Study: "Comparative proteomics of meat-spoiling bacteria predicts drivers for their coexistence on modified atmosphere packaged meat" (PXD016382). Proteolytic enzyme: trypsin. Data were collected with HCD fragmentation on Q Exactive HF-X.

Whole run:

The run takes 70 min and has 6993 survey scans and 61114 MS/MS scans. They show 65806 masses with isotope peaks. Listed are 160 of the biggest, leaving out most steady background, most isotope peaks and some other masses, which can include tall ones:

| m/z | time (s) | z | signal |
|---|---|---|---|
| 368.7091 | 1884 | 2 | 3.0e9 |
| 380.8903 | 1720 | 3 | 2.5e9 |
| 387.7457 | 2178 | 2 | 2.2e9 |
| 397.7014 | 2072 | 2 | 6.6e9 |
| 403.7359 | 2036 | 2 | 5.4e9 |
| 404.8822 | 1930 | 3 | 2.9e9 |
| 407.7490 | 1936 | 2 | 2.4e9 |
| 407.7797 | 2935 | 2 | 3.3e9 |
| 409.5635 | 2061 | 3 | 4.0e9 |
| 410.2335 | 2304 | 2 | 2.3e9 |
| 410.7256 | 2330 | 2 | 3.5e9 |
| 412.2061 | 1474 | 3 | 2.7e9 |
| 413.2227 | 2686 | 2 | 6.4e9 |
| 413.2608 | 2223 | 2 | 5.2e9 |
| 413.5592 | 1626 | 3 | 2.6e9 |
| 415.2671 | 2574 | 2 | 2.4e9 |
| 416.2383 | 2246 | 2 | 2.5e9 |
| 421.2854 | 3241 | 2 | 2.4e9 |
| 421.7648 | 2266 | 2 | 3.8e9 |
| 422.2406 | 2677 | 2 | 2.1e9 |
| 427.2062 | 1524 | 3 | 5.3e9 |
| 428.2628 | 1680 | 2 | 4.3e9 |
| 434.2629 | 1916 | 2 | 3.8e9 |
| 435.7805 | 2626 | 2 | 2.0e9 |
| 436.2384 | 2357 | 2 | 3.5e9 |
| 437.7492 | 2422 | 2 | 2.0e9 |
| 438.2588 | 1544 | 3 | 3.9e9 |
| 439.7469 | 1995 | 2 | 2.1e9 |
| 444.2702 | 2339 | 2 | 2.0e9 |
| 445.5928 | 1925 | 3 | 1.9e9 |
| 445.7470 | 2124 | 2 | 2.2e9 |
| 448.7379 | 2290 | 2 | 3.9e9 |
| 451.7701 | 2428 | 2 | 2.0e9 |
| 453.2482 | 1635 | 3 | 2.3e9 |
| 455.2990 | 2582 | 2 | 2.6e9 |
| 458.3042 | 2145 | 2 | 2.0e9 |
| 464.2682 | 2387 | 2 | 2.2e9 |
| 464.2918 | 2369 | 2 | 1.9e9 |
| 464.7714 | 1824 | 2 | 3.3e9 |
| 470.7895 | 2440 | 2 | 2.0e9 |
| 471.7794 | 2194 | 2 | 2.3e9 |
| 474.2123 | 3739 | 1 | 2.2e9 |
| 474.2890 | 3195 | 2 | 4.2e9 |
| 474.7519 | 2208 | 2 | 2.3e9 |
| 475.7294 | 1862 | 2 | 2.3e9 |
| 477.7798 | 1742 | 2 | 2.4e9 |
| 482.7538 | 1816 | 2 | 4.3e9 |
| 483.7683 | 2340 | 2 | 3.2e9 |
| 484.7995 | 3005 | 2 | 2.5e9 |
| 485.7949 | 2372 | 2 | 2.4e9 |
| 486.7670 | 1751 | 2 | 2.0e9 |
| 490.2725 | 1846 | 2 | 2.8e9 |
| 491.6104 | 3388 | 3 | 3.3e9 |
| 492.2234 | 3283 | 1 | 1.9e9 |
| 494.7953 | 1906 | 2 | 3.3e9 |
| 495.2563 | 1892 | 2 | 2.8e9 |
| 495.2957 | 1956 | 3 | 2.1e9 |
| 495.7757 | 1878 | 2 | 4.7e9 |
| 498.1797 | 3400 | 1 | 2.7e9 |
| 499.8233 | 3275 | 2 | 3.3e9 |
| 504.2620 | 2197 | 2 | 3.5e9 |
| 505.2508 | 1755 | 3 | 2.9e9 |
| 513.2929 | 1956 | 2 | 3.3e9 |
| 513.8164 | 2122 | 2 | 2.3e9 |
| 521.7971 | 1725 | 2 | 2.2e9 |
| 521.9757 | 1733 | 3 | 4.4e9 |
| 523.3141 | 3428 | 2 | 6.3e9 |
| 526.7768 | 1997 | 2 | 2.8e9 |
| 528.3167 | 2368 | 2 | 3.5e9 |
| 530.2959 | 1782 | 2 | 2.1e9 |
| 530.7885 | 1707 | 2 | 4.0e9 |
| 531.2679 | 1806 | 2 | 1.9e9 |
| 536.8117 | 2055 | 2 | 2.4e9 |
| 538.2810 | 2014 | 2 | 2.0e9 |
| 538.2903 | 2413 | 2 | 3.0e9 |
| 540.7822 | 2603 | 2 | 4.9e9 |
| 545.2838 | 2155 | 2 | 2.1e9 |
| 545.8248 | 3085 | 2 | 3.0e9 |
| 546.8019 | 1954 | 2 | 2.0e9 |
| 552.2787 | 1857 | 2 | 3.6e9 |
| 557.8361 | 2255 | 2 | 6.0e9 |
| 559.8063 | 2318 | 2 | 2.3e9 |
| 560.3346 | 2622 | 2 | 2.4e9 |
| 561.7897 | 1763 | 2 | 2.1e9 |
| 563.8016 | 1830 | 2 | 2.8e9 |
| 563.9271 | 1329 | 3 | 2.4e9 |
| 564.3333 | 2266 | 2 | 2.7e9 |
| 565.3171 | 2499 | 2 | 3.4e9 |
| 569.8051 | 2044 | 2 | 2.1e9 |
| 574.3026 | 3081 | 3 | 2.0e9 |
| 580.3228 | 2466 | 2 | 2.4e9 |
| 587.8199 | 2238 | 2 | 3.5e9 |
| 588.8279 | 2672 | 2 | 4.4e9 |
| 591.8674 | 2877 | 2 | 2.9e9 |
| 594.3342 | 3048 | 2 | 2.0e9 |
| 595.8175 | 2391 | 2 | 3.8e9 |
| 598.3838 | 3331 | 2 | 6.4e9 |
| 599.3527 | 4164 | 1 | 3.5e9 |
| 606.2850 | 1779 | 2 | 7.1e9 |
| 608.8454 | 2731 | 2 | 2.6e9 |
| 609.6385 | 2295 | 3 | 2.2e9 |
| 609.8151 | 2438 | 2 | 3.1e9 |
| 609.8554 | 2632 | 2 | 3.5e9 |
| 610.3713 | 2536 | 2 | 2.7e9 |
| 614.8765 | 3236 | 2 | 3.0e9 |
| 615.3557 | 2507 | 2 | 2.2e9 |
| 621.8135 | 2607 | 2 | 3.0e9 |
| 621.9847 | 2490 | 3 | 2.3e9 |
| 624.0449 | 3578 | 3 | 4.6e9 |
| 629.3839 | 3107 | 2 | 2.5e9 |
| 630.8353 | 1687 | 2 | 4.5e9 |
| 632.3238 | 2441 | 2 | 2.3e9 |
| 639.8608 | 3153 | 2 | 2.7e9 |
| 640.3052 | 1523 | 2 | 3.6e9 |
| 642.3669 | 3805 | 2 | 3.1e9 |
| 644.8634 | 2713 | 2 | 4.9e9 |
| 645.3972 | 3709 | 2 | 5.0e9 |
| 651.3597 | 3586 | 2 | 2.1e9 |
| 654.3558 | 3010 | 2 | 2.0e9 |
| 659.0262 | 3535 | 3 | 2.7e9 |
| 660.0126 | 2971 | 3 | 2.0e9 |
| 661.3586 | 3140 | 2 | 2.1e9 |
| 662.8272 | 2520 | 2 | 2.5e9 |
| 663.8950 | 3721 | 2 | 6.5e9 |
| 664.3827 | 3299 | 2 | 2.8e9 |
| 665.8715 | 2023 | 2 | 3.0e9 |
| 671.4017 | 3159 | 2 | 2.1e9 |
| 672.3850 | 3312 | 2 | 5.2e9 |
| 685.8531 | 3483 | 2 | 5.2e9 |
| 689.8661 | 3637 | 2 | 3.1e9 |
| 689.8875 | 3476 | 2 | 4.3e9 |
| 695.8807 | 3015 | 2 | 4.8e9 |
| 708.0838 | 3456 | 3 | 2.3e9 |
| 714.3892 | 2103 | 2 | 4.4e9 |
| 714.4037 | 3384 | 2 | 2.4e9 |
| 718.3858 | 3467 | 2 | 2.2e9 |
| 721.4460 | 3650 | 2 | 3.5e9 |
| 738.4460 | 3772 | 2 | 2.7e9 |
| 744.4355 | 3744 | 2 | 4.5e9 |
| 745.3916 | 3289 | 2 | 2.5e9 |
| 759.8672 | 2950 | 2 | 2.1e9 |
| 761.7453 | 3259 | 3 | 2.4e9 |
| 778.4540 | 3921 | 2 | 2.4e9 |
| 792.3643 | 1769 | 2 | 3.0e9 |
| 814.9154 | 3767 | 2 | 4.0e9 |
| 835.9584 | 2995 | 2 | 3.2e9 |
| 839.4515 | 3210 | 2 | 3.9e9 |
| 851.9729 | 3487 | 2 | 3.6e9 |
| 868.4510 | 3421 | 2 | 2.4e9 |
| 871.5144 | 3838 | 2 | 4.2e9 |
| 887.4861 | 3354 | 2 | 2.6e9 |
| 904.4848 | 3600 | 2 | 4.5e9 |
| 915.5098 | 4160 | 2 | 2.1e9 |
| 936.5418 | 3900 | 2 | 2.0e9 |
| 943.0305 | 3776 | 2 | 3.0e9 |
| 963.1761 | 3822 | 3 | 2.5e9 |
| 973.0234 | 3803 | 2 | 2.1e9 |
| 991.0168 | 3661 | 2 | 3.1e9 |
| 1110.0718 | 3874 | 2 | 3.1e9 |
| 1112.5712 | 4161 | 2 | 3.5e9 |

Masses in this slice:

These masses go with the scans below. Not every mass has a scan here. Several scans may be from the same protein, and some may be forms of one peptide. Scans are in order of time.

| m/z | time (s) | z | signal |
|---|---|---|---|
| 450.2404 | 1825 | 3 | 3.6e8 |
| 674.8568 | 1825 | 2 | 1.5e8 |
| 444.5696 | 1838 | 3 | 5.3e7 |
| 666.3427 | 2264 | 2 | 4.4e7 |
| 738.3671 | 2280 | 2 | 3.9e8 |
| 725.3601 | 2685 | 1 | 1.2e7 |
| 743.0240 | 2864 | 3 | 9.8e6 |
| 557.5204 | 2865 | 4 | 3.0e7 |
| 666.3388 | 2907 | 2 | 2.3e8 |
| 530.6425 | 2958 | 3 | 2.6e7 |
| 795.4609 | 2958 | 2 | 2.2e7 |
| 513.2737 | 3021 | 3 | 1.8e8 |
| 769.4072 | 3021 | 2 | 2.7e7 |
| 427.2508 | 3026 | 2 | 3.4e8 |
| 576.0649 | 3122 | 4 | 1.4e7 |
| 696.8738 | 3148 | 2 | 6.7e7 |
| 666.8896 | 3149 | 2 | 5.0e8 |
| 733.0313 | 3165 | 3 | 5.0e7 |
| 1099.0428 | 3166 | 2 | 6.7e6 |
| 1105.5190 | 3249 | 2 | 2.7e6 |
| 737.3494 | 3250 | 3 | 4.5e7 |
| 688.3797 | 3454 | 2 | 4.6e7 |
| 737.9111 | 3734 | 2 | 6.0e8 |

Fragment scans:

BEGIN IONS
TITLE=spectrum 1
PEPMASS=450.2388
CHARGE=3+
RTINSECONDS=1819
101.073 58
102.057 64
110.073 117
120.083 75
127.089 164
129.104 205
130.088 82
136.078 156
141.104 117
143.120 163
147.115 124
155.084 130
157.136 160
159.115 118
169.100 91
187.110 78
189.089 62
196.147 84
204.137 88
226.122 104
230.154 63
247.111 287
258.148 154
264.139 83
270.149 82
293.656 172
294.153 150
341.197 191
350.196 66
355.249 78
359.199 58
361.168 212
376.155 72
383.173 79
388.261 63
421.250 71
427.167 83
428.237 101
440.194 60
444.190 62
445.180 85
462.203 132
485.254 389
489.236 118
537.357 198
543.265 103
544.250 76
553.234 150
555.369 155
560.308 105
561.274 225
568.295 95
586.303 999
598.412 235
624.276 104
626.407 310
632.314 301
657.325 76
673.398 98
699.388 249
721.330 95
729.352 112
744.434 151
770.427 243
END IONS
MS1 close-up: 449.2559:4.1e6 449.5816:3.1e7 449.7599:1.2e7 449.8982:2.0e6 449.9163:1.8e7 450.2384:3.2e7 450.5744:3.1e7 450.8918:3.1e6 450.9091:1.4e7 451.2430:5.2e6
Call: QYTSVAITGSHGK
Match confidence: secure, 99%
Interpreted peaks: 147.115 [y1], 204.137 [y2], 341.197 [y3], 485.254 [y5], 586.303 [y6], 293.656 [y6(2+)], 699.388 [y7], 350.196 [y7(2+)], 770.427 [y8], 129.104 [y1-18], 130.088 [y1-17], 187.110 [y2-17], 568.295 [y6-18], 376.155 [b3-17], 462.203 [b4-18], 561.274 [b5-18], 632.314 [b6-18], 101.073 [a1], 264.139 [a2], 189.089 [internal TS], 258.148 [internal SVA], 359.199 [internal TSVA], 383.173 [internal TGSH], 110.073 [imm(H)], 136.078 [imm(Y)]
Likely also present: RVVISAPASGDM[Oxidation]K [z=3] - 294.153 [y2], 355.249 [b3], 553.234 [y5], 555.369 [b5], 624.276 [y6], 626.407 [b6], 721.330 [y7]

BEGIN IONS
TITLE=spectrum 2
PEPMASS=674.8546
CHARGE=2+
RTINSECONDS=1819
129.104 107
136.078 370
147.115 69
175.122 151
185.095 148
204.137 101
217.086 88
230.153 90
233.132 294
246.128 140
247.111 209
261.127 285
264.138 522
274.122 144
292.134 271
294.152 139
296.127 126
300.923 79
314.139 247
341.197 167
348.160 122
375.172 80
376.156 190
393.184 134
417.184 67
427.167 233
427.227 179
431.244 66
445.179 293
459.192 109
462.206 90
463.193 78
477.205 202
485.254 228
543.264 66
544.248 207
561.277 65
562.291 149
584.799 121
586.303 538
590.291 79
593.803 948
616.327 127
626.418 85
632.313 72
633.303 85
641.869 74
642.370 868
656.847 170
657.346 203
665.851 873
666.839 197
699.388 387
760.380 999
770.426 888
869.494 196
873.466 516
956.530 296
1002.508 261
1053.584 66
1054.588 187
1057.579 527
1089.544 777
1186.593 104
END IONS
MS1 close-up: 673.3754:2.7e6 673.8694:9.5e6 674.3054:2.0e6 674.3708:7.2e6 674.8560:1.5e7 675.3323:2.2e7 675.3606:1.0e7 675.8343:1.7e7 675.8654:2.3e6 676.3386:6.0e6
Same neutral mass as scan 1, at another charge and at about the same time. The peaks in common include that scan's y1, y2, y3, y5, y6, y7 and y8.
Call: QYTSVAITGSHGK
Match confidence: secure, 99%
Interpreted peaks: 147.115 [y1], 204.137 [y2], 341.197 [y3], 485.254 [y5], 586.303 [y6], 699.388 [y7], 770.426 [y8], 869.494 [y9], 956.530 [y10], 1057.579 [y11], 292.134 [b2], 393.184 [b3], 129.104 [y1-18], 274.122 [b2-18], 375.172 [b3-18], 376.156 [b3-17], 462.206 [b4-18], 463.193 [b4-17], 561.277 [b5-18], 632.313 [b6-18], 633.303 [b6-17], 264.138 [a2], 665.851 [parent-18(2+)], 136.078 [imm(Y)]

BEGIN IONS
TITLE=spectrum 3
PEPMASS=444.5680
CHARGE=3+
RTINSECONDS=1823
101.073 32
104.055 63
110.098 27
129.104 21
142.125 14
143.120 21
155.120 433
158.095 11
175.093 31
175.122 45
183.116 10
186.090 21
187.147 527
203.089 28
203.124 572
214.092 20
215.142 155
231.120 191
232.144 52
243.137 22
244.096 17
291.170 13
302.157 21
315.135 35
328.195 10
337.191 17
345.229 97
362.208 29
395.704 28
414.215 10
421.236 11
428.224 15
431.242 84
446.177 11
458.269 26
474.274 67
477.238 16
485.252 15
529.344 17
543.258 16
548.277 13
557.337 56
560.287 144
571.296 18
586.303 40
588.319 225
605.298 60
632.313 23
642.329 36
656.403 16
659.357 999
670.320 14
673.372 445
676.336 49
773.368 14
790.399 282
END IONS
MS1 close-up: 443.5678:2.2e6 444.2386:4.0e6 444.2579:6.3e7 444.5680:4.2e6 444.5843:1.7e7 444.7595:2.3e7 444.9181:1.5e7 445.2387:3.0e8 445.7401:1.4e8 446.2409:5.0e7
Call: [Gln->pyro-Glu]-QYTSVAITGSHGK
Match confidence: probable, 85%
Interpreted peaks: 428.224 [y4], 485.252 [y5], 586.303 [y6]

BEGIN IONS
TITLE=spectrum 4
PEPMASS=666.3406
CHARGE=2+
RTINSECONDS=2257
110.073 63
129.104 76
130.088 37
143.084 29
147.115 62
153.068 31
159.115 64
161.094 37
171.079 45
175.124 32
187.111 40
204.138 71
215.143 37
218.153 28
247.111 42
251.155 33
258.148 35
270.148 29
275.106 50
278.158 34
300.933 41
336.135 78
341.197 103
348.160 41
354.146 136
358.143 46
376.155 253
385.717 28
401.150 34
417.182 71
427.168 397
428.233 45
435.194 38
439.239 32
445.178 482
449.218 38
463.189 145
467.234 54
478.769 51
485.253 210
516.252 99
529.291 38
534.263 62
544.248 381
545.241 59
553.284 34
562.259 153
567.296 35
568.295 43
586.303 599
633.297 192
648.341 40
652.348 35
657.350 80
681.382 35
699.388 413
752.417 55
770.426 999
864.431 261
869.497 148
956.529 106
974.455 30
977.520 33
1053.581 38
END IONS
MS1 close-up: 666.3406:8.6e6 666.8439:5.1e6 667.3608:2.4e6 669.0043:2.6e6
The same neutral mass as scan 3, at another charge, but 7 min later. The peaks in common include scan 3's y4, y5 and y6.
Call: [Gln->pyro-Glu]-QYTSVAITGSHGK
Match confidence: secure, 99%
Interpreted peaks: 147.115 [y1], 204.138 [y2], 341.197 [y3], 428.233 [y4], 485.253 [y5], 586.303 [y6], 699.388 [y7], 770.426 [y8], 385.717 [y8(2+)], 869.497 [y9], 956.529 [y10], 478.769 [y10(2+)], 529.291 [y11(2+)], 275.106 [b2], 376.155 [b3], 463.189 [b4], 562.259 [b5], 633.297 [b6], 129.104 [y1-18], 130.088 [y1-17], 187.111 [y2-17], 568.295 [y6-18], 681.382 [y7-18], 752.417 [y8-18], 358.143 [b3-18], 445.178 [b4-18], 544.248 [b5-18], 974.455 [b10-17], 247.111 [a2], 348.160 [a3], 435.194 [a4], 534.263 [a5], 215.143 [internal IT], 258.148 [internal SVA], 110.073 [imm(H)]

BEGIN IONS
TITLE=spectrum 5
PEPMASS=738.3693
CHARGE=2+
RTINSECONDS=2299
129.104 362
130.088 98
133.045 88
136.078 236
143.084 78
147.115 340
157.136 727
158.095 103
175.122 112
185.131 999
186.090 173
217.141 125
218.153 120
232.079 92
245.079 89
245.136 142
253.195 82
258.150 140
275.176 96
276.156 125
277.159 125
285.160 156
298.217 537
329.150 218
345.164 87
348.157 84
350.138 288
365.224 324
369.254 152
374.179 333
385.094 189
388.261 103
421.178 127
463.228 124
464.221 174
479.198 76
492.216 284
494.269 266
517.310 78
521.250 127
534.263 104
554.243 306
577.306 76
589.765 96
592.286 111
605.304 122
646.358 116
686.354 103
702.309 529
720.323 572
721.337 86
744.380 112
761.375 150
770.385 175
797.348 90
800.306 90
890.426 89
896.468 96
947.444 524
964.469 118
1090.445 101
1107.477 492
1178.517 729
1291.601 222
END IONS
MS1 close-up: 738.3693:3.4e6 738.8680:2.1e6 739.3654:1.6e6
Call: AIIAC[Carbamidomethyl]GEDEELQK
Match confidence: secure, 99%
Interpreted peaks: 147.115 [y1], 275.176 [y2], 388.261 [y3], 517.310 [y4], 761.375 [y6], 890.426 [y7], 947.444 [y8], 1107.477 [y9], 554.243 [y9(2+)], 1178.517 [y10], 589.765 [y10(2+)], 1291.601 [y11], 185.131 [b2], 298.217 [b3], 369.254 [b4], 129.104 [y1-18], 130.088 [y1-17], 258.150 [y2-17], 1090.445 [y9-17], 157.136 [a2], 232.079 [internal AC[Carbamidomethyl]], 245.079 [internal ED], 345.164 [internal IAC[Carbamidomethyl]], 133.045 [imm(C(cam))]

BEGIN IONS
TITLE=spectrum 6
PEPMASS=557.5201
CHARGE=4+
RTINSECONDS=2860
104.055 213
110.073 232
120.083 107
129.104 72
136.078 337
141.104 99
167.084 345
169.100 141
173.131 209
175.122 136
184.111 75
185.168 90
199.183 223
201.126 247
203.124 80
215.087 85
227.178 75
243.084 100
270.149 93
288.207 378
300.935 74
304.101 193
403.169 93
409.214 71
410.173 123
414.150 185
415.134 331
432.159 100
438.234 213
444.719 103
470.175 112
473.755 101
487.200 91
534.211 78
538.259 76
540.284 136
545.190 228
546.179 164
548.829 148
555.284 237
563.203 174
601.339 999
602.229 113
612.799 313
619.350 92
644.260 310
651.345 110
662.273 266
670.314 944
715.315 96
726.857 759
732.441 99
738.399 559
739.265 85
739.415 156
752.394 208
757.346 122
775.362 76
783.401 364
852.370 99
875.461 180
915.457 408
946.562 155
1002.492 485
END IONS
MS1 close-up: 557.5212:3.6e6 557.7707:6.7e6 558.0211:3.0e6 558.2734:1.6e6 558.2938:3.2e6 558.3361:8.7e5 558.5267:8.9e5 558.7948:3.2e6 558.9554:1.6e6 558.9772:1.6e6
Call: QMGDMVIIDDYAHHPSEIR
Match confidence: secure, 99%
Interpreted peaks: 175.122 [y1], 288.207 [y2], 601.339 [y5], 738.399 [y6], 875.461 [y7], 438.234 [y7(2+)], 473.755 [y8(2+)], 555.284 [y9(2+)], 612.799 [y10(2+)], 670.314 [y11(2+)], 726.857 [y12(2+)], 783.401 [y13(2+)], 432.159 [b4], 563.203 [b5], 662.273 [b6], 775.362 [b7], 243.084 [b2-17], 414.150 [b4-18], 415.134 [b4-17], 545.190 [b5-18], 546.179 [b5-17], 644.260 [b6-18], 757.346 [b7-18], 199.183 [internal II-28], 227.178 [internal II], 304.101 [internal MGD], 403.169 [internal GDMV], 487.200 [internal DYAH], 104.055 [imm(M)], 110.073 [imm(H)], 136.078 [imm(Y)]

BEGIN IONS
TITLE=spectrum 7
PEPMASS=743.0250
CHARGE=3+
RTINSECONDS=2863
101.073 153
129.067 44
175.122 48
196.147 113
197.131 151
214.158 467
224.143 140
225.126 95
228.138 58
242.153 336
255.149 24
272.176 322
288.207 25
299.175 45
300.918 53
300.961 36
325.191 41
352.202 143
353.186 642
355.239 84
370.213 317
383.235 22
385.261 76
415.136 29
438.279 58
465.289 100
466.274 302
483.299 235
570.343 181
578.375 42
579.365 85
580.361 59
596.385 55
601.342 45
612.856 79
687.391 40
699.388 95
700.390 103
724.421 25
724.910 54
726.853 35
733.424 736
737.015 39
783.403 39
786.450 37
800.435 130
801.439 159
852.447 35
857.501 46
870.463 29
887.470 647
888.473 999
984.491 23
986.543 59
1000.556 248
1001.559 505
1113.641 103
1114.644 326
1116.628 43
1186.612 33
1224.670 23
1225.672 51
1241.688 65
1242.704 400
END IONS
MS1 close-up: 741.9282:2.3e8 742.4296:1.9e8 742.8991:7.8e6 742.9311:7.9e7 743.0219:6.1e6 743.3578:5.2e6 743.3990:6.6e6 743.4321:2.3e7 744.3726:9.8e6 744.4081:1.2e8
Same neutral mass as scan 6, in a different charge state and at about the same time. Recurring here: that scan's y1, y2, y5, y12(2+) and y13(2+).
Call: QMGDMVIIDDYAHHPSEIR
Match confidence: probable, 90%
Interpreted peaks: 175.122 [y1], 288.207 [y2], 601.342 [y5], 726.853 [y12(2+)], 783.403 [y13(2+)], 984.491 [y17(2+)], 415.136 [b4-17], 101.073 [a1], 737.015 [parent-18(3+)]
Likely also present: QIQLISTEGQIPR [z=2] - 242.153 [b2], 272.176 [y2], 370.213 [b3], 385.261 [y3], 483.299 [b4], 570.343 [y5], 596.385 [b5], 699.388 [y6], 800.435 [y7], 887.470 [y8], 1000.556 [y9], 1113.641 [y10]

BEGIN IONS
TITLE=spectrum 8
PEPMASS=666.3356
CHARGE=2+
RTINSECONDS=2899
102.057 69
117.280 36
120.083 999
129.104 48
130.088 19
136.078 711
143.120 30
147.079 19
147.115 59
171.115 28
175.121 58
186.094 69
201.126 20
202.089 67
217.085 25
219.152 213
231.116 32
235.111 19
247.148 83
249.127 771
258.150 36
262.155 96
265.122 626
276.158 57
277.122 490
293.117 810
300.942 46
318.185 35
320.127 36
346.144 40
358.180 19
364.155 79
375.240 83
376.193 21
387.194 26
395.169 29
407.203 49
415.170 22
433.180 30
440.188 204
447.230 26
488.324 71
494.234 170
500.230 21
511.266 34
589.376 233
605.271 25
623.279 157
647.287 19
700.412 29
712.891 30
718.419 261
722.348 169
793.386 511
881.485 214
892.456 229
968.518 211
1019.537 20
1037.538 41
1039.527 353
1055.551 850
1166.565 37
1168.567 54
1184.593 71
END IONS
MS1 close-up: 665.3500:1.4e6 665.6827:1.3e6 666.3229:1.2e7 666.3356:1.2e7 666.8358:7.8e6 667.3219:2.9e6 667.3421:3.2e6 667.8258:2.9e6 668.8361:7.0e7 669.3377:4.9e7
Call: FESSYETLLSR
Match confidence: secure, 99%
Interpreted peaks: 175.121 [y1], 262.155 [y2], 375.240 [y3], 488.324 [y4], 589.376 [y5], 718.419 [y6], 881.485 [y7], 968.518 [y8], 1055.551 [y9], 1184.593 [y10], 277.122 [b2], 364.155 [b3], 700.412 [y6-18], 1037.538 [y9-18], 346.144 [b3-18], 433.180 [b4-18], 249.127 [a2], 201.126 [internal LS], 217.085 [internal ES], 102.057 [imm(E)], 120.083 [imm(F)], 136.078 [imm(Y)]
Likely also present: YEFVAVESMEK [z=2] - 147.115 [y1], 276.158 [y2], 293.117 [b2], 407.203 [y3], 440.188 [b3], 494.234 [y4], 623.279 [y5], 722.348 [y6], 793.386 [y7], 892.456 [y8], 1039.527 [y9], 1168.567 [y10]

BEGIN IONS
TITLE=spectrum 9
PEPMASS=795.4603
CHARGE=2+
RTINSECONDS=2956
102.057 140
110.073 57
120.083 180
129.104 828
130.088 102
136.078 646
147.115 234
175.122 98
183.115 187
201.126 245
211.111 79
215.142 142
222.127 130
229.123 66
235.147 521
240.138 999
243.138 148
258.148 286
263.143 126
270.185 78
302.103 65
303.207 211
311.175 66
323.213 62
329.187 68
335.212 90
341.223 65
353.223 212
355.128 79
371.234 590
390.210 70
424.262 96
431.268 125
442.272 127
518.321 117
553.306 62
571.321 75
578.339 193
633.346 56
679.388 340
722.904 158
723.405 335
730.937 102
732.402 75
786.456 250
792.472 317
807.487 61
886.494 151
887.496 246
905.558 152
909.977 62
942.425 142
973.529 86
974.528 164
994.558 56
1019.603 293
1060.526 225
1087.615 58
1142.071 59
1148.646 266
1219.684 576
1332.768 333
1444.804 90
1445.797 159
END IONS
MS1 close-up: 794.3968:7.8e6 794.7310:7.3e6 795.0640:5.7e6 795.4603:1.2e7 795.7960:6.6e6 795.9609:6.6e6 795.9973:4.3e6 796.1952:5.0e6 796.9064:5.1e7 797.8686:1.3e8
Call: EKIAENLLTFQGVK
Match confidence: secure, 99%
Interpreted peaks: 147.115 [y1], 303.207 [y3], 431.268 [y4], 578.339 [y5], 679.388 [y6], 792.472 [y7], 905.558 [y8], 1019.603 [y9], 1148.646 [y10], 1219.684 [y11], 1332.768 [y12], 730.937 [y13(2+)], 258.148 [b2], 371.234 [b3], 442.272 [b4], 129.104 [y1-18], 130.088 [y1-17], 240.138 [b2-18], 353.223 [b3-18], 424.262 [b4-18], 553.306 [b5-18], 571.321 [b10-18(2+)], 102.057 [a1], 786.456 [parent-18(2+)], 215.142 [internal LT], 341.223 [internal NLL], 120.083 [imm(F)]

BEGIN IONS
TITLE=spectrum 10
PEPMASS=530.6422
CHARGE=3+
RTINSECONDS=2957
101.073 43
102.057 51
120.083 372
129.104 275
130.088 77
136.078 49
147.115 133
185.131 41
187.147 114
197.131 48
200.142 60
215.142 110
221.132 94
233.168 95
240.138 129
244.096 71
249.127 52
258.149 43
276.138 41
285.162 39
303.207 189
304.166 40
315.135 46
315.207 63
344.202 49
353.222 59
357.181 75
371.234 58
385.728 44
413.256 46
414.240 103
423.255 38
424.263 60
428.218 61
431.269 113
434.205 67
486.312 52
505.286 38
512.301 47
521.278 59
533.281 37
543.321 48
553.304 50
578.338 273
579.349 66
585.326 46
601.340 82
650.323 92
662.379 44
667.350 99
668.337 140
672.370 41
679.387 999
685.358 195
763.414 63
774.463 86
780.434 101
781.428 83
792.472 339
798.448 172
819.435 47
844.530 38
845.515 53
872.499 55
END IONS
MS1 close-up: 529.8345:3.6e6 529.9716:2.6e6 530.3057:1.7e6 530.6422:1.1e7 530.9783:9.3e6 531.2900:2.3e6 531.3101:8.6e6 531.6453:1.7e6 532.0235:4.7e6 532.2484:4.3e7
The same neutral mass as scan 9, in a different charge state and at about the same time. Recurring here: that scan's b2, b3, y1, y3, y4, y5, y6 and y7.
Call: EKIAENLLTFQGVK
Match confidence: secure, 99%
Interpreted peaks: 147.115 [y1], 303.207 [y3], 431.269 [y4], 578.338 [y5], 679.387 [y6], 792.472 [y7], 258.149 [b2], 371.234 [b3], 685.358 [b6], 798.448 [b7], 129.104 [y1-18], 130.088 [y1-17], 413.256 [y4-18], 414.240 [y4-17], 774.463 [y7-18], 601.340 [y11-18(2+)], 240.138 [b2-18], 353.222 [b3-18], 424.263 [b4-18], 553.304 [b5-18], 667.350 [b6-18], 668.337 [b6-17], 780.434 [b7-18], 781.428 [b7-17], 102.057 [a1], 185.131 [internal IA], 187.147 [internal LT-28], 197.131 [internal LT-18], 215.142 [internal LT], 221.132 [internal TF-28], 244.096 [internal EN], 249.127 [internal TF], 276.138 [internal FQ], 285.162 [internal QGV], 315.135 [internal AEN], 357.181 [internal ENL], 428.218 [internal IAEN], 101.073 [imm(Q)], 120.083 [imm(F)]

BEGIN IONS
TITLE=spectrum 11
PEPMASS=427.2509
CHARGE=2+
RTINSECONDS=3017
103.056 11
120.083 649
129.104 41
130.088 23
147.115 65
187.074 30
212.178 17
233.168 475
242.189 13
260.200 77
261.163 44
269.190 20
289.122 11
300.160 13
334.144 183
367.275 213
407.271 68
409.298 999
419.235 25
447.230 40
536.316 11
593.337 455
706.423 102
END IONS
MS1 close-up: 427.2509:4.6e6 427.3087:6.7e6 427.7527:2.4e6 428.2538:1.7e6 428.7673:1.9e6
Call: FIGEFLK
Match confidence: favoured, 80%
Lower-ranked matches: FLGEFIK (outside chance, 15%)
Interpreted peaks for the first candidate: 147.115 [y1], 260.200 [y2], 407.271 [y3], 536.316 [y4], 593.337 [y5], 706.423 [y6], 261.163 [b2], 447.230 [b4], 129.104 [y1-18], 130.088 [y1-17], 242.189 [y2-18], 233.168 [a2], 419.235 [a4], 187.074 [internal GE], 300.160 [internal IGE], 334.144 [internal GEF], 120.083 [imm(F)]

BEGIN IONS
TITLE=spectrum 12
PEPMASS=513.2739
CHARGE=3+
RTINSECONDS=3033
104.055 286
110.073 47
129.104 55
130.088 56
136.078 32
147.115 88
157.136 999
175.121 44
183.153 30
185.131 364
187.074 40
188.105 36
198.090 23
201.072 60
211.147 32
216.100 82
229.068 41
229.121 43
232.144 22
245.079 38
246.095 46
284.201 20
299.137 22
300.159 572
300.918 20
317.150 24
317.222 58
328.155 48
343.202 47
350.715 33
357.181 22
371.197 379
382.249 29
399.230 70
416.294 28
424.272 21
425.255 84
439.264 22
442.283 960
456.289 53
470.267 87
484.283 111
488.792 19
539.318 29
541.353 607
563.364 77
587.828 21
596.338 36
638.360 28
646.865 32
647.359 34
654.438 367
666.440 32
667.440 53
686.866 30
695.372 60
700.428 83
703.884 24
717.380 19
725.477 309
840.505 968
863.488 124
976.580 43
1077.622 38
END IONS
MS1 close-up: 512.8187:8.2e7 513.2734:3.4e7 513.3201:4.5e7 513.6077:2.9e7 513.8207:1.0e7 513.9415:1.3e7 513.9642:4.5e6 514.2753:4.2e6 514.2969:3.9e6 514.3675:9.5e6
Call: MNTNTLYHFVGIK
Match confidence: secure, 99%
Interpreted peaks: 147.115 [y1], 317.222 [y3], 416.294 [y4], 563.364 [y5], 700.428 [y6], 350.715 [y6(2+)], 863.488 [y7], 976.580 [y8], 488.792 [y8(2+)], 1077.622 [y9], 539.318 [y9(2+)], 596.338 [y10(2+)], 646.865 [y11(2+)], 703.884 [y12(2+)], 246.095 [b2], 129.104 [y1-18], 130.088 [y1-17], 587.828 [y10-17(2+)], 638.360 [y11-17(2+)], 695.372 [y12-17(2+)], 229.068 [b2-17], 104.055 [imm(M)], 110.073 [imm(H)], 136.078 [imm(Y)]
Likely also present: AIDALVPIGR [z=2] - 175.121 [y1], 185.131 [b2], 232.144 [y2], 300.159 [b3], 371.197 [b4], 442.283 [y4], 484.283 [b5], 541.353 [y5], 654.438 [y6], 725.477 [y7], 840.505 [y8]

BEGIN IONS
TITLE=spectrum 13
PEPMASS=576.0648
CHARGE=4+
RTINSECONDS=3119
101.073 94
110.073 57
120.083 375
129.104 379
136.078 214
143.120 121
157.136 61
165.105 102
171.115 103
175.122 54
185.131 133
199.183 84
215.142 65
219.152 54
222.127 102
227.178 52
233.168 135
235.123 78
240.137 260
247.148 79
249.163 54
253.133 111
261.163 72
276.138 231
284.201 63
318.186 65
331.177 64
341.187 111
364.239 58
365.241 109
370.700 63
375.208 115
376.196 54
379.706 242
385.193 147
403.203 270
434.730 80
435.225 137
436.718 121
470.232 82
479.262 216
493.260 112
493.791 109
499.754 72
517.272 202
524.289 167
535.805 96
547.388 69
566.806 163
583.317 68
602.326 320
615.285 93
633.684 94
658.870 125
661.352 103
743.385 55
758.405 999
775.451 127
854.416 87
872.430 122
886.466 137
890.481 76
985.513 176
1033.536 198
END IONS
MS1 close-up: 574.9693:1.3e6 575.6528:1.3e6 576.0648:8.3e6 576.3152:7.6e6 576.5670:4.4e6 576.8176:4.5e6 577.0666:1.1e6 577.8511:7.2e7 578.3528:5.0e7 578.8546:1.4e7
Call: [Gln->pyro-Glu]-QKYPDKEIIAVFQPHTFTR
Match confidence: secure, 98%
Interpreted peaks: 175.122 [y1], 524.289 [y4], 661.352 [y5], 331.177 [y5(2+)], 758.405 [y6], 379.706 [y6(2+)], 886.466 [y7], 1033.536 [y8], 517.272 [y8(2+)], 566.806 [y9(2+)], 602.326 [y10(2+)], 658.870 [y11(2+)], 633.684 [y16(3+)], 240.137 [b2], 403.203 [b3], 615.285 [b5], 743.385 [b6], 872.430 [b7], 436.718 [b7(2+)], 985.513 [b8], 493.260 [b8(2+)], 370.700 [y6-18(2+)], 434.730 [y7-18(2+)], 435.225 [y7-17(2+)], 222.127 [b2-18], 385.193 [b3-18], 854.416 [b7-18], 375.208 [a3], 143.120 [internal AV-28], 157.136 [internal IA-28], 171.115 [internal AV], 185.131 [internal IA], 199.183 [internal II-28], 219.152 [internal VF-28], 227.178 [internal II], 235.123 [internal PH], 247.148 [internal VF], 276.138 [internal FQ], 284.201 [internal IAV], 318.186 [internal AVF], 341.187 [internal PDK], 470.232 [internal PDKE], 583.317 [internal PDKEI], 101.073 [imm(Q)], 110.073 [imm(H)], 120.083 [imm(F)], 136.078 [imm(Y)]

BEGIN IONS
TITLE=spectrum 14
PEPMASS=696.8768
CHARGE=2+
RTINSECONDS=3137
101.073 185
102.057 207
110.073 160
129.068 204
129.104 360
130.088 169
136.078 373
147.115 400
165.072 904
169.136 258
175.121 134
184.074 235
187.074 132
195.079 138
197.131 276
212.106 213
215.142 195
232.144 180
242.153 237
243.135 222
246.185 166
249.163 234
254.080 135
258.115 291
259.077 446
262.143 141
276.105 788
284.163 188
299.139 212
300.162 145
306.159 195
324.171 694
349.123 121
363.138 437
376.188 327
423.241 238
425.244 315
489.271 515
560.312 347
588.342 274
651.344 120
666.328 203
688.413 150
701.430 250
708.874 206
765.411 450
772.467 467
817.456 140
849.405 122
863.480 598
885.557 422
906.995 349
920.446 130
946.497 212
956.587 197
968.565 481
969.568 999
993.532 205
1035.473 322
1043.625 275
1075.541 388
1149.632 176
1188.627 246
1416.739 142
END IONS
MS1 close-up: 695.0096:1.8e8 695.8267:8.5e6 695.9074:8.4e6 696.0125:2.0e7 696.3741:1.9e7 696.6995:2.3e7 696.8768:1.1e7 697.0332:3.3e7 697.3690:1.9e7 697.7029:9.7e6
Call: GSGM[Oxidation]SALALVLNDK picked at isotope +1
Match confidence: secure, 99%
Interpreted peaks: 147.115 [y1], 262.143 [y2], 376.188 [y3], 489.271 [y4], 588.342 [y5], 701.430 [y6], 772.467 [y7], 885.557 [y8], 956.587 [y9], 1043.625 [y10], 349.123 [b4], 129.104 [y1-18], 130.088 [y1-17], 184.074 [b3-18], 363.138 [internal GM[Oxidation]SA]

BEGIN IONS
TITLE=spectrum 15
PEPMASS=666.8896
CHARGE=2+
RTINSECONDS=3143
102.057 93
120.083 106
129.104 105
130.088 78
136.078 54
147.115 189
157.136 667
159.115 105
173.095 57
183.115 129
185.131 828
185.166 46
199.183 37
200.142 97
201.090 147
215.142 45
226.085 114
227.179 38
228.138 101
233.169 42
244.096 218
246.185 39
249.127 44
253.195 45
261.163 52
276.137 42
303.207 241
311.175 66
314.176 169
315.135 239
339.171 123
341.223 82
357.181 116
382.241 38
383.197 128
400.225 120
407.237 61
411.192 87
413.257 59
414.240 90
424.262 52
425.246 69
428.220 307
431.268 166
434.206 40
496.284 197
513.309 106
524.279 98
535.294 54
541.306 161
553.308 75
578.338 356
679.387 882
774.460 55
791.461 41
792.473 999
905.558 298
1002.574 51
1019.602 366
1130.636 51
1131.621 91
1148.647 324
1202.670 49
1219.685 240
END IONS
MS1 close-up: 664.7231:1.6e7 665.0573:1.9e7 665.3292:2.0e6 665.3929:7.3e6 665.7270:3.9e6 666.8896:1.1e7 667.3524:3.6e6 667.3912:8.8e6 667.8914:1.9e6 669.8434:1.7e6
Against scan 10, the neutral mass is about 257.14 Da lighter. Recurring here: scan 10's y1, y3, y4, y5, y6 and y7. Shifted by that mass: that scan's b6 to 428.220 (b4 here), b7 to 541.306 (b5 here).
Call: IAENLLTFQGVK
Match confidence: secure, 99%
Interpreted peaks: 147.115 [y1], 246.185 [y2], 303.207 [y3], 431.268 [y4], 578.338 [y5], 679.387 [y6], 792.473 [y7], 905.558 [y8], 1019.602 [y9], 1148.647 [y10], 1219.685 [y11], 185.131 [b2], 314.176 [b3], 428.220 [b4], 541.306 [b5], 129.104 [y1-18], 130.088 [y1-17], 413.257 [y4-18], 414.240 [y4-17], 774.460 [y7-18], 1002.574 [y9-17], 1130.636 [y10-18], 1131.621 [y10-17], 411.192 [b4-17], 524.279 [b5-17], 157.136 [a2], 400.225 [a4], 513.309 [a5], 173.095 [internal AE-28], 199.183 [internal LL-28], 200.142 [internal NL-28], 201.090 [internal AE], 215.142 [internal LT], 226.085 [internal EN-18], 227.179 [internal LL], 228.138 [internal NL], 244.096 [internal EN], 249.127 [internal TF], 276.137 [internal FQ], 315.135 [internal AEN], 339.171 [internal ENL-18], 341.223 [internal NLL], 357.181 [internal ENL], 434.206 [internal TFQG], 102.057 [imm(E)], 120.083 [imm(F)]

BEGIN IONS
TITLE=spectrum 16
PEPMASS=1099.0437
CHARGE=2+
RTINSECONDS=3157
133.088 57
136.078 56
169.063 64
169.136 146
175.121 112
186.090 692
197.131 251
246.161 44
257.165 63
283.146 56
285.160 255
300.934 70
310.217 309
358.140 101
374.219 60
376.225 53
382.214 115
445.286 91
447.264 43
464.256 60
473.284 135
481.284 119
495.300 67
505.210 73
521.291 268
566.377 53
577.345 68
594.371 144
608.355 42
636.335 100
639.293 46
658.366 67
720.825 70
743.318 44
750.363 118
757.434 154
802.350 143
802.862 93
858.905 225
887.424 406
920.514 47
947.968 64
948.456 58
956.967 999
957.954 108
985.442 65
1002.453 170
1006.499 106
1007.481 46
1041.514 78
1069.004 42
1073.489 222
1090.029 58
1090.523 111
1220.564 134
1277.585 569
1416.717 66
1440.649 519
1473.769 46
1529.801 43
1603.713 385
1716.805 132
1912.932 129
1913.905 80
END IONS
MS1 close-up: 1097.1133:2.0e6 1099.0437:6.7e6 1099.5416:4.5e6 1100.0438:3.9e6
Call: ANVPVLYYGFADHNDFQAR
Match confidence: secure, 99%
Interpreted peaks: 175.121 [y1], 246.161 [y2], 374.219 [y3], 521.291 [y4], 750.363 [y6], 887.424 [y7], 1002.453 [y8], 1073.489 [y9], 1220.564 [y10], 1277.585 [y11], 639.293 [y11(2+)], 1440.649 [y12], 720.825 [y12(2+)], 1603.713 [y13], 1716.805 [y14], 858.905 [y14(2+)], 1912.932 [y16], 956.967 [y16(2+)], 1006.499 [y17(2+)], 186.090 [b2], 285.160 [b3], 382.214 [b4], 481.284 [b5], 594.371 [b6], 757.434 [b7], 947.968 [y16-18(2+)], 948.456 [y16-17(2+)], 169.063 [b2-17], 464.256 [b5-17], 577.345 [b6-17], 257.165 [a3], 566.377 [a6], 1090.029 [parent-18(2+)], 1090.523 [parent-17(2+)], 169.136 [internal VP-28], 197.131 [internal VP], 310.217 [internal PVL], 376.225 [internal VLY], 473.284 [internal PVLY], 505.210 [internal NDFQ], 136.078 [imm(Y)]

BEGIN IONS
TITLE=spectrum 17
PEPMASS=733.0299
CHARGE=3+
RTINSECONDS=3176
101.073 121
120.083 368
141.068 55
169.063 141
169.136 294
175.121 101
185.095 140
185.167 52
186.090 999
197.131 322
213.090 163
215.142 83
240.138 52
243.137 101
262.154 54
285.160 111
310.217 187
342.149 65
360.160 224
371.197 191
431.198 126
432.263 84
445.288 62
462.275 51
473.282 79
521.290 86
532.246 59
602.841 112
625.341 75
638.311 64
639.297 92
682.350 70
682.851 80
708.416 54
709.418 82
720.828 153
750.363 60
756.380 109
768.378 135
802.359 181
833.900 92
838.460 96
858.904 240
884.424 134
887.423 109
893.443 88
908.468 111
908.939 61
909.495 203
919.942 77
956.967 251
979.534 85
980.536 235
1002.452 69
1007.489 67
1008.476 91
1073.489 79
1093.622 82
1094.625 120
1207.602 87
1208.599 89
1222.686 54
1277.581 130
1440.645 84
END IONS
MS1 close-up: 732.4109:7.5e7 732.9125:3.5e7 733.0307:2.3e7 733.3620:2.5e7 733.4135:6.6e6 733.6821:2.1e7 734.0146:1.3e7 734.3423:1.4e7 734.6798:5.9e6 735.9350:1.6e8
The same neutral mass as scan 16, at another charge and at about the same time. Shared peaks include that scan's y8, y9, y11, y11(2+), y12, y12(2+), y14(2+) and y16(2+).
Call: ANVPVLYYGFADHNDFQAR
Match confidence: secure, 99%
Interpreted peaks: 175.121 [y1], 521.290 [y4], 750.363 [y6], 887.423 [y7], 1002.452 [y8], 1073.489 [y9], 1277.581 [y11], 639.297 [y11(2+)], 1440.645 [y12], 720.828 [y12(2+)], 802.359 [y13(2+)], 858.904 [y14(2+)], 956.967 [y16(2+)], 638.311 [y16(3+)], 186.090 [b2], 285.160 [b3], 169.063 [b2-17], 310.217 [internal PVL], 473.282 [internal PVLY], 101.073 [imm(Q)], 120.083 [imm(F)]
Likely also present: DPFATMGNGVSLNHMYSVTR [z=3] - 213.090 [b2], 360.160 [b3], 431.198 [b4], 462.275 [y4], 532.246 [b5], 625.341 [y5], 756.380 [y6], 893.443 [y7], 1007.489 [y8], 1207.602 [y10]

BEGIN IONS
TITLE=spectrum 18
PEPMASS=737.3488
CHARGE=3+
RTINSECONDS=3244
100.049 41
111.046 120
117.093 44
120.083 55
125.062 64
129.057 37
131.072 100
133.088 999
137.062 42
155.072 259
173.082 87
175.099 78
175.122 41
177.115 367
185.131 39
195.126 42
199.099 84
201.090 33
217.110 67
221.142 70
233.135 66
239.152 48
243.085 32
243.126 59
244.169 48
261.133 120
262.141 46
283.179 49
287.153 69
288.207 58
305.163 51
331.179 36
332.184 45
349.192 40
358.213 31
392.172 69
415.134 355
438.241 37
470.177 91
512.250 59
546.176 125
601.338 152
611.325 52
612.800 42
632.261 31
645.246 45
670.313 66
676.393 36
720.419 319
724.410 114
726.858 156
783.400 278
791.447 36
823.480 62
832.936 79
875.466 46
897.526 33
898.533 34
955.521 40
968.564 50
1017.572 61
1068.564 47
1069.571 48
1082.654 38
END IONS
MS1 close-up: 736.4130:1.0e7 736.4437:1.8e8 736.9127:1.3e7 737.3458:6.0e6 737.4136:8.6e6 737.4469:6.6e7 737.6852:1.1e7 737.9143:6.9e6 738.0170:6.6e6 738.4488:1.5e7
Against scan 6, the neutral mass is about 17.03 Da lighter. The peaks in common include scan 6's y1, y2, y5, y7, y10(2+), y11(2+), y12(2+) and y13(2+). Moved by the same mass: that scan's b4 to 415.134, b5 to 546.176, b6 to 645.246.
Call: [Gln->pyro-Glu]-QMGDMVIIDDYAHHPSEIR
Match confidence: secure, 99%
Interpreted peaks: 175.122 [y1], 288.207 [y2], 601.338 [y5], 875.466 [y7], 612.800 [y10(2+)], 670.313 [y11(2+)], 726.858 [y12(2+)], 783.400 [y13(2+)], 832.936 [y14(2+)], 243.085 [b2], 415.134 [b4], 546.176 [b5], 645.246 [b6]

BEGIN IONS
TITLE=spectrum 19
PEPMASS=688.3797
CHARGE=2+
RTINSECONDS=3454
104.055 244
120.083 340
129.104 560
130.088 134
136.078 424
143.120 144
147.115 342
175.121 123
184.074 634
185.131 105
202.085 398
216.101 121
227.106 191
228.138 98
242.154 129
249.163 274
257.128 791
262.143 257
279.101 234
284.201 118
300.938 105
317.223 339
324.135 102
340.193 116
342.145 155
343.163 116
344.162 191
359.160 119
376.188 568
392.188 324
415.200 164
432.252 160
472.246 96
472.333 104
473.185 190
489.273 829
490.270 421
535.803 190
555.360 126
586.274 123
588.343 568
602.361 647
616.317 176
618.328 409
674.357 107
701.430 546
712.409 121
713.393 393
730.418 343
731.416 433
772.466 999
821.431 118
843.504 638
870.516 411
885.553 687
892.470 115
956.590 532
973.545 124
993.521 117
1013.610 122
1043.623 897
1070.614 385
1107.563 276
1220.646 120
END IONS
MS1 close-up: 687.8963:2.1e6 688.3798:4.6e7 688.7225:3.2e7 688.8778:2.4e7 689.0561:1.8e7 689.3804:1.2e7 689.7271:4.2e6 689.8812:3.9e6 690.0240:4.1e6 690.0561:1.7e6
Call: GSGMSALALVLNDK
Match confidence: secure, 99%
Interpreted peaks: 147.115 [y1], 262.143 [y2], 376.188 [y3], 489.273 [y4], 588.343 [y5], 701.430 [y6], 772.466 [y7], 885.553 [y8], 956.590 [y9], 1043.623 [y10], 202.085 [b3], 129.104 [y1-18], 130.088 [y1-17], 359.160 [y3-17], 472.246 [y4-17], 184.074 [b3-18], 473.185 [b6-18], 586.274 [b7-18], 185.131 [internal AL], 228.138 [internal LN], 284.201 [internal ALV], 343.163 [internal LND], 104.055 [imm(M)]
Likely also present: YLKGPDFATGGILQGLDGIK [z=3] - 317.223 [y3], 432.252 [y4], 602.361 [y6], 674.357 [b6], 730.418 [y7], 821.431 [b7], 843.504 [y8], 892.470 [b8], 993.521 [b9], 1013.610 [y10], 1107.563 [b11], 1220.646 [b12]

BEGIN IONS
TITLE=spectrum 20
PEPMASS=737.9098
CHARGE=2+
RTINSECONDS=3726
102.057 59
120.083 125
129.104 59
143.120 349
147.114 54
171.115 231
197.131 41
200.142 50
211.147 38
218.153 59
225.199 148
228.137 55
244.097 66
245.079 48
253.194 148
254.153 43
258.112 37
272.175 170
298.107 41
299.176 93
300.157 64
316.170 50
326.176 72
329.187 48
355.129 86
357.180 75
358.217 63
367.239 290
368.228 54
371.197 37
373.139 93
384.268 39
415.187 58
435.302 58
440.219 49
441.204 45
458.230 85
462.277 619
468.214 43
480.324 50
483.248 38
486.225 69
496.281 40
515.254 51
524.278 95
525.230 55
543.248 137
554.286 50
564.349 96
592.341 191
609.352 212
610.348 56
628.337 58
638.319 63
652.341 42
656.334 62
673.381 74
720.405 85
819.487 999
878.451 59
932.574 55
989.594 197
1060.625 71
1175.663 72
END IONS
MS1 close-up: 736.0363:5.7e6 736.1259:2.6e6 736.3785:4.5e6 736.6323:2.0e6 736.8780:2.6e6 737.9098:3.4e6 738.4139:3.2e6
Call: GIEDAGIPIFPFAK
Match confidence: secure, 99%
Interpreted peaks: 147.114 [y1], 218.153 [y2], 462.277 [y4], 609.352 [y5], 819.487 [y7], 932.574 [y8], 989.594 [y9], 1060.625 [y10], 1175.663 [y11], 171.115 [b2], 300.157 [b3], 415.187 [b4], 486.225 [b5], 543.248 [b6], 656.334 [b7], 129.104 [y1-18], 200.142 [y2-18], 468.214 [b5-18], 525.230 [b6-18], 638.319 [b7-18], 143.120 [a2], 458.230 [a5], 515.254 [a6], 628.337 [a7], 211.147 [internal IP], 244.097 [internal DAG], 245.079 [internal ED], 316.170 [internal PFA], 357.180 [internal DAGI], 358.217 [internal PIF], 373.139 [internal EDAG], 673.381 [internal PIFPFA], 102.057 [imm(E)], 120.083 [imm(F)]

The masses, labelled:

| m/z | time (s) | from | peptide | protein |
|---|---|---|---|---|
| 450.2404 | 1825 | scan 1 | QYTSVAITGSHGK | murC |
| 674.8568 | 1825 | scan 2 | QYTSVAITGSHGK | murC |
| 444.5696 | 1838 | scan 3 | [Gln->pyro-Glu]-QYTSVAITGSHGK | murC |
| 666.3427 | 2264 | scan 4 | [Gln->pyro-Glu]-QYTSVAITGSHGK | murC |
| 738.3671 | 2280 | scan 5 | AIIAC[Carbamidomethyl]GEDEELQK | murC |
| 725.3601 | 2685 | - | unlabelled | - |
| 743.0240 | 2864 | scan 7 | QMGDMVIIDDYAHHPSEIR | murC |
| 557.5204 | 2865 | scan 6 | QMGDMVIIDDYAHHPSEIR | murC |
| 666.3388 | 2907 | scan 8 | FESSYETLLSR | murC |
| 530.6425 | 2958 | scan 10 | EKIAENLLTFQGVK | murC |
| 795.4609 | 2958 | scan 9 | EKIAENLLTFQGVK | murC |
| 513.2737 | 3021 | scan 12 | MNTNTLYHFVGIK | murC |
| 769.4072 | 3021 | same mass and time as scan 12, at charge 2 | MNTNTLYHFVGIK | murC |
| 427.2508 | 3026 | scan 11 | FIGEFLK (I or L uncertain) | murC |
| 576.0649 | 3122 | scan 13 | [Gln->pyro-Glu]-QKYPDKEIIAVFQPHTFTR | murC |
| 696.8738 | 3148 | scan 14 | GSGM[Oxidation]SALALVLNDK picked at isotope +1 | murC |
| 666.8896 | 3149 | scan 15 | IAENLLTFQGVK | murC |
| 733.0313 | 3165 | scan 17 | ANVPVLYYGFADHNDFQAR | a variant or close relative of murC |
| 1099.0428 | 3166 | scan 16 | ANVPVLYYGFADHNDFQAR | a variant or close relative of murC |
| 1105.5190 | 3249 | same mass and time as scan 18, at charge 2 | [Gln->pyro-Glu]-QMGDMVIIDDYAHHPSEIR | murC |
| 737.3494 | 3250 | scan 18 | [Gln->pyro-Glu]-QMGDMVIIDDYAHHPSEIR | murC |
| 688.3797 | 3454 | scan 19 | GSGMSALALVLNDK | murC |
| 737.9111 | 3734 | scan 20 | GIEDAGIPIFPFAK | murC |

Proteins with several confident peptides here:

- Scans 1, 2, 3, 4, 5, 6, 7, 8, 9, 10, 11, 12, 13, 14, 15, 16, 17, 18, 19 and 20: 12 peptides of UDP-N-acetylmuramate--L-alanine ligase (murC, A0AAW8RB66) or of its close relatives.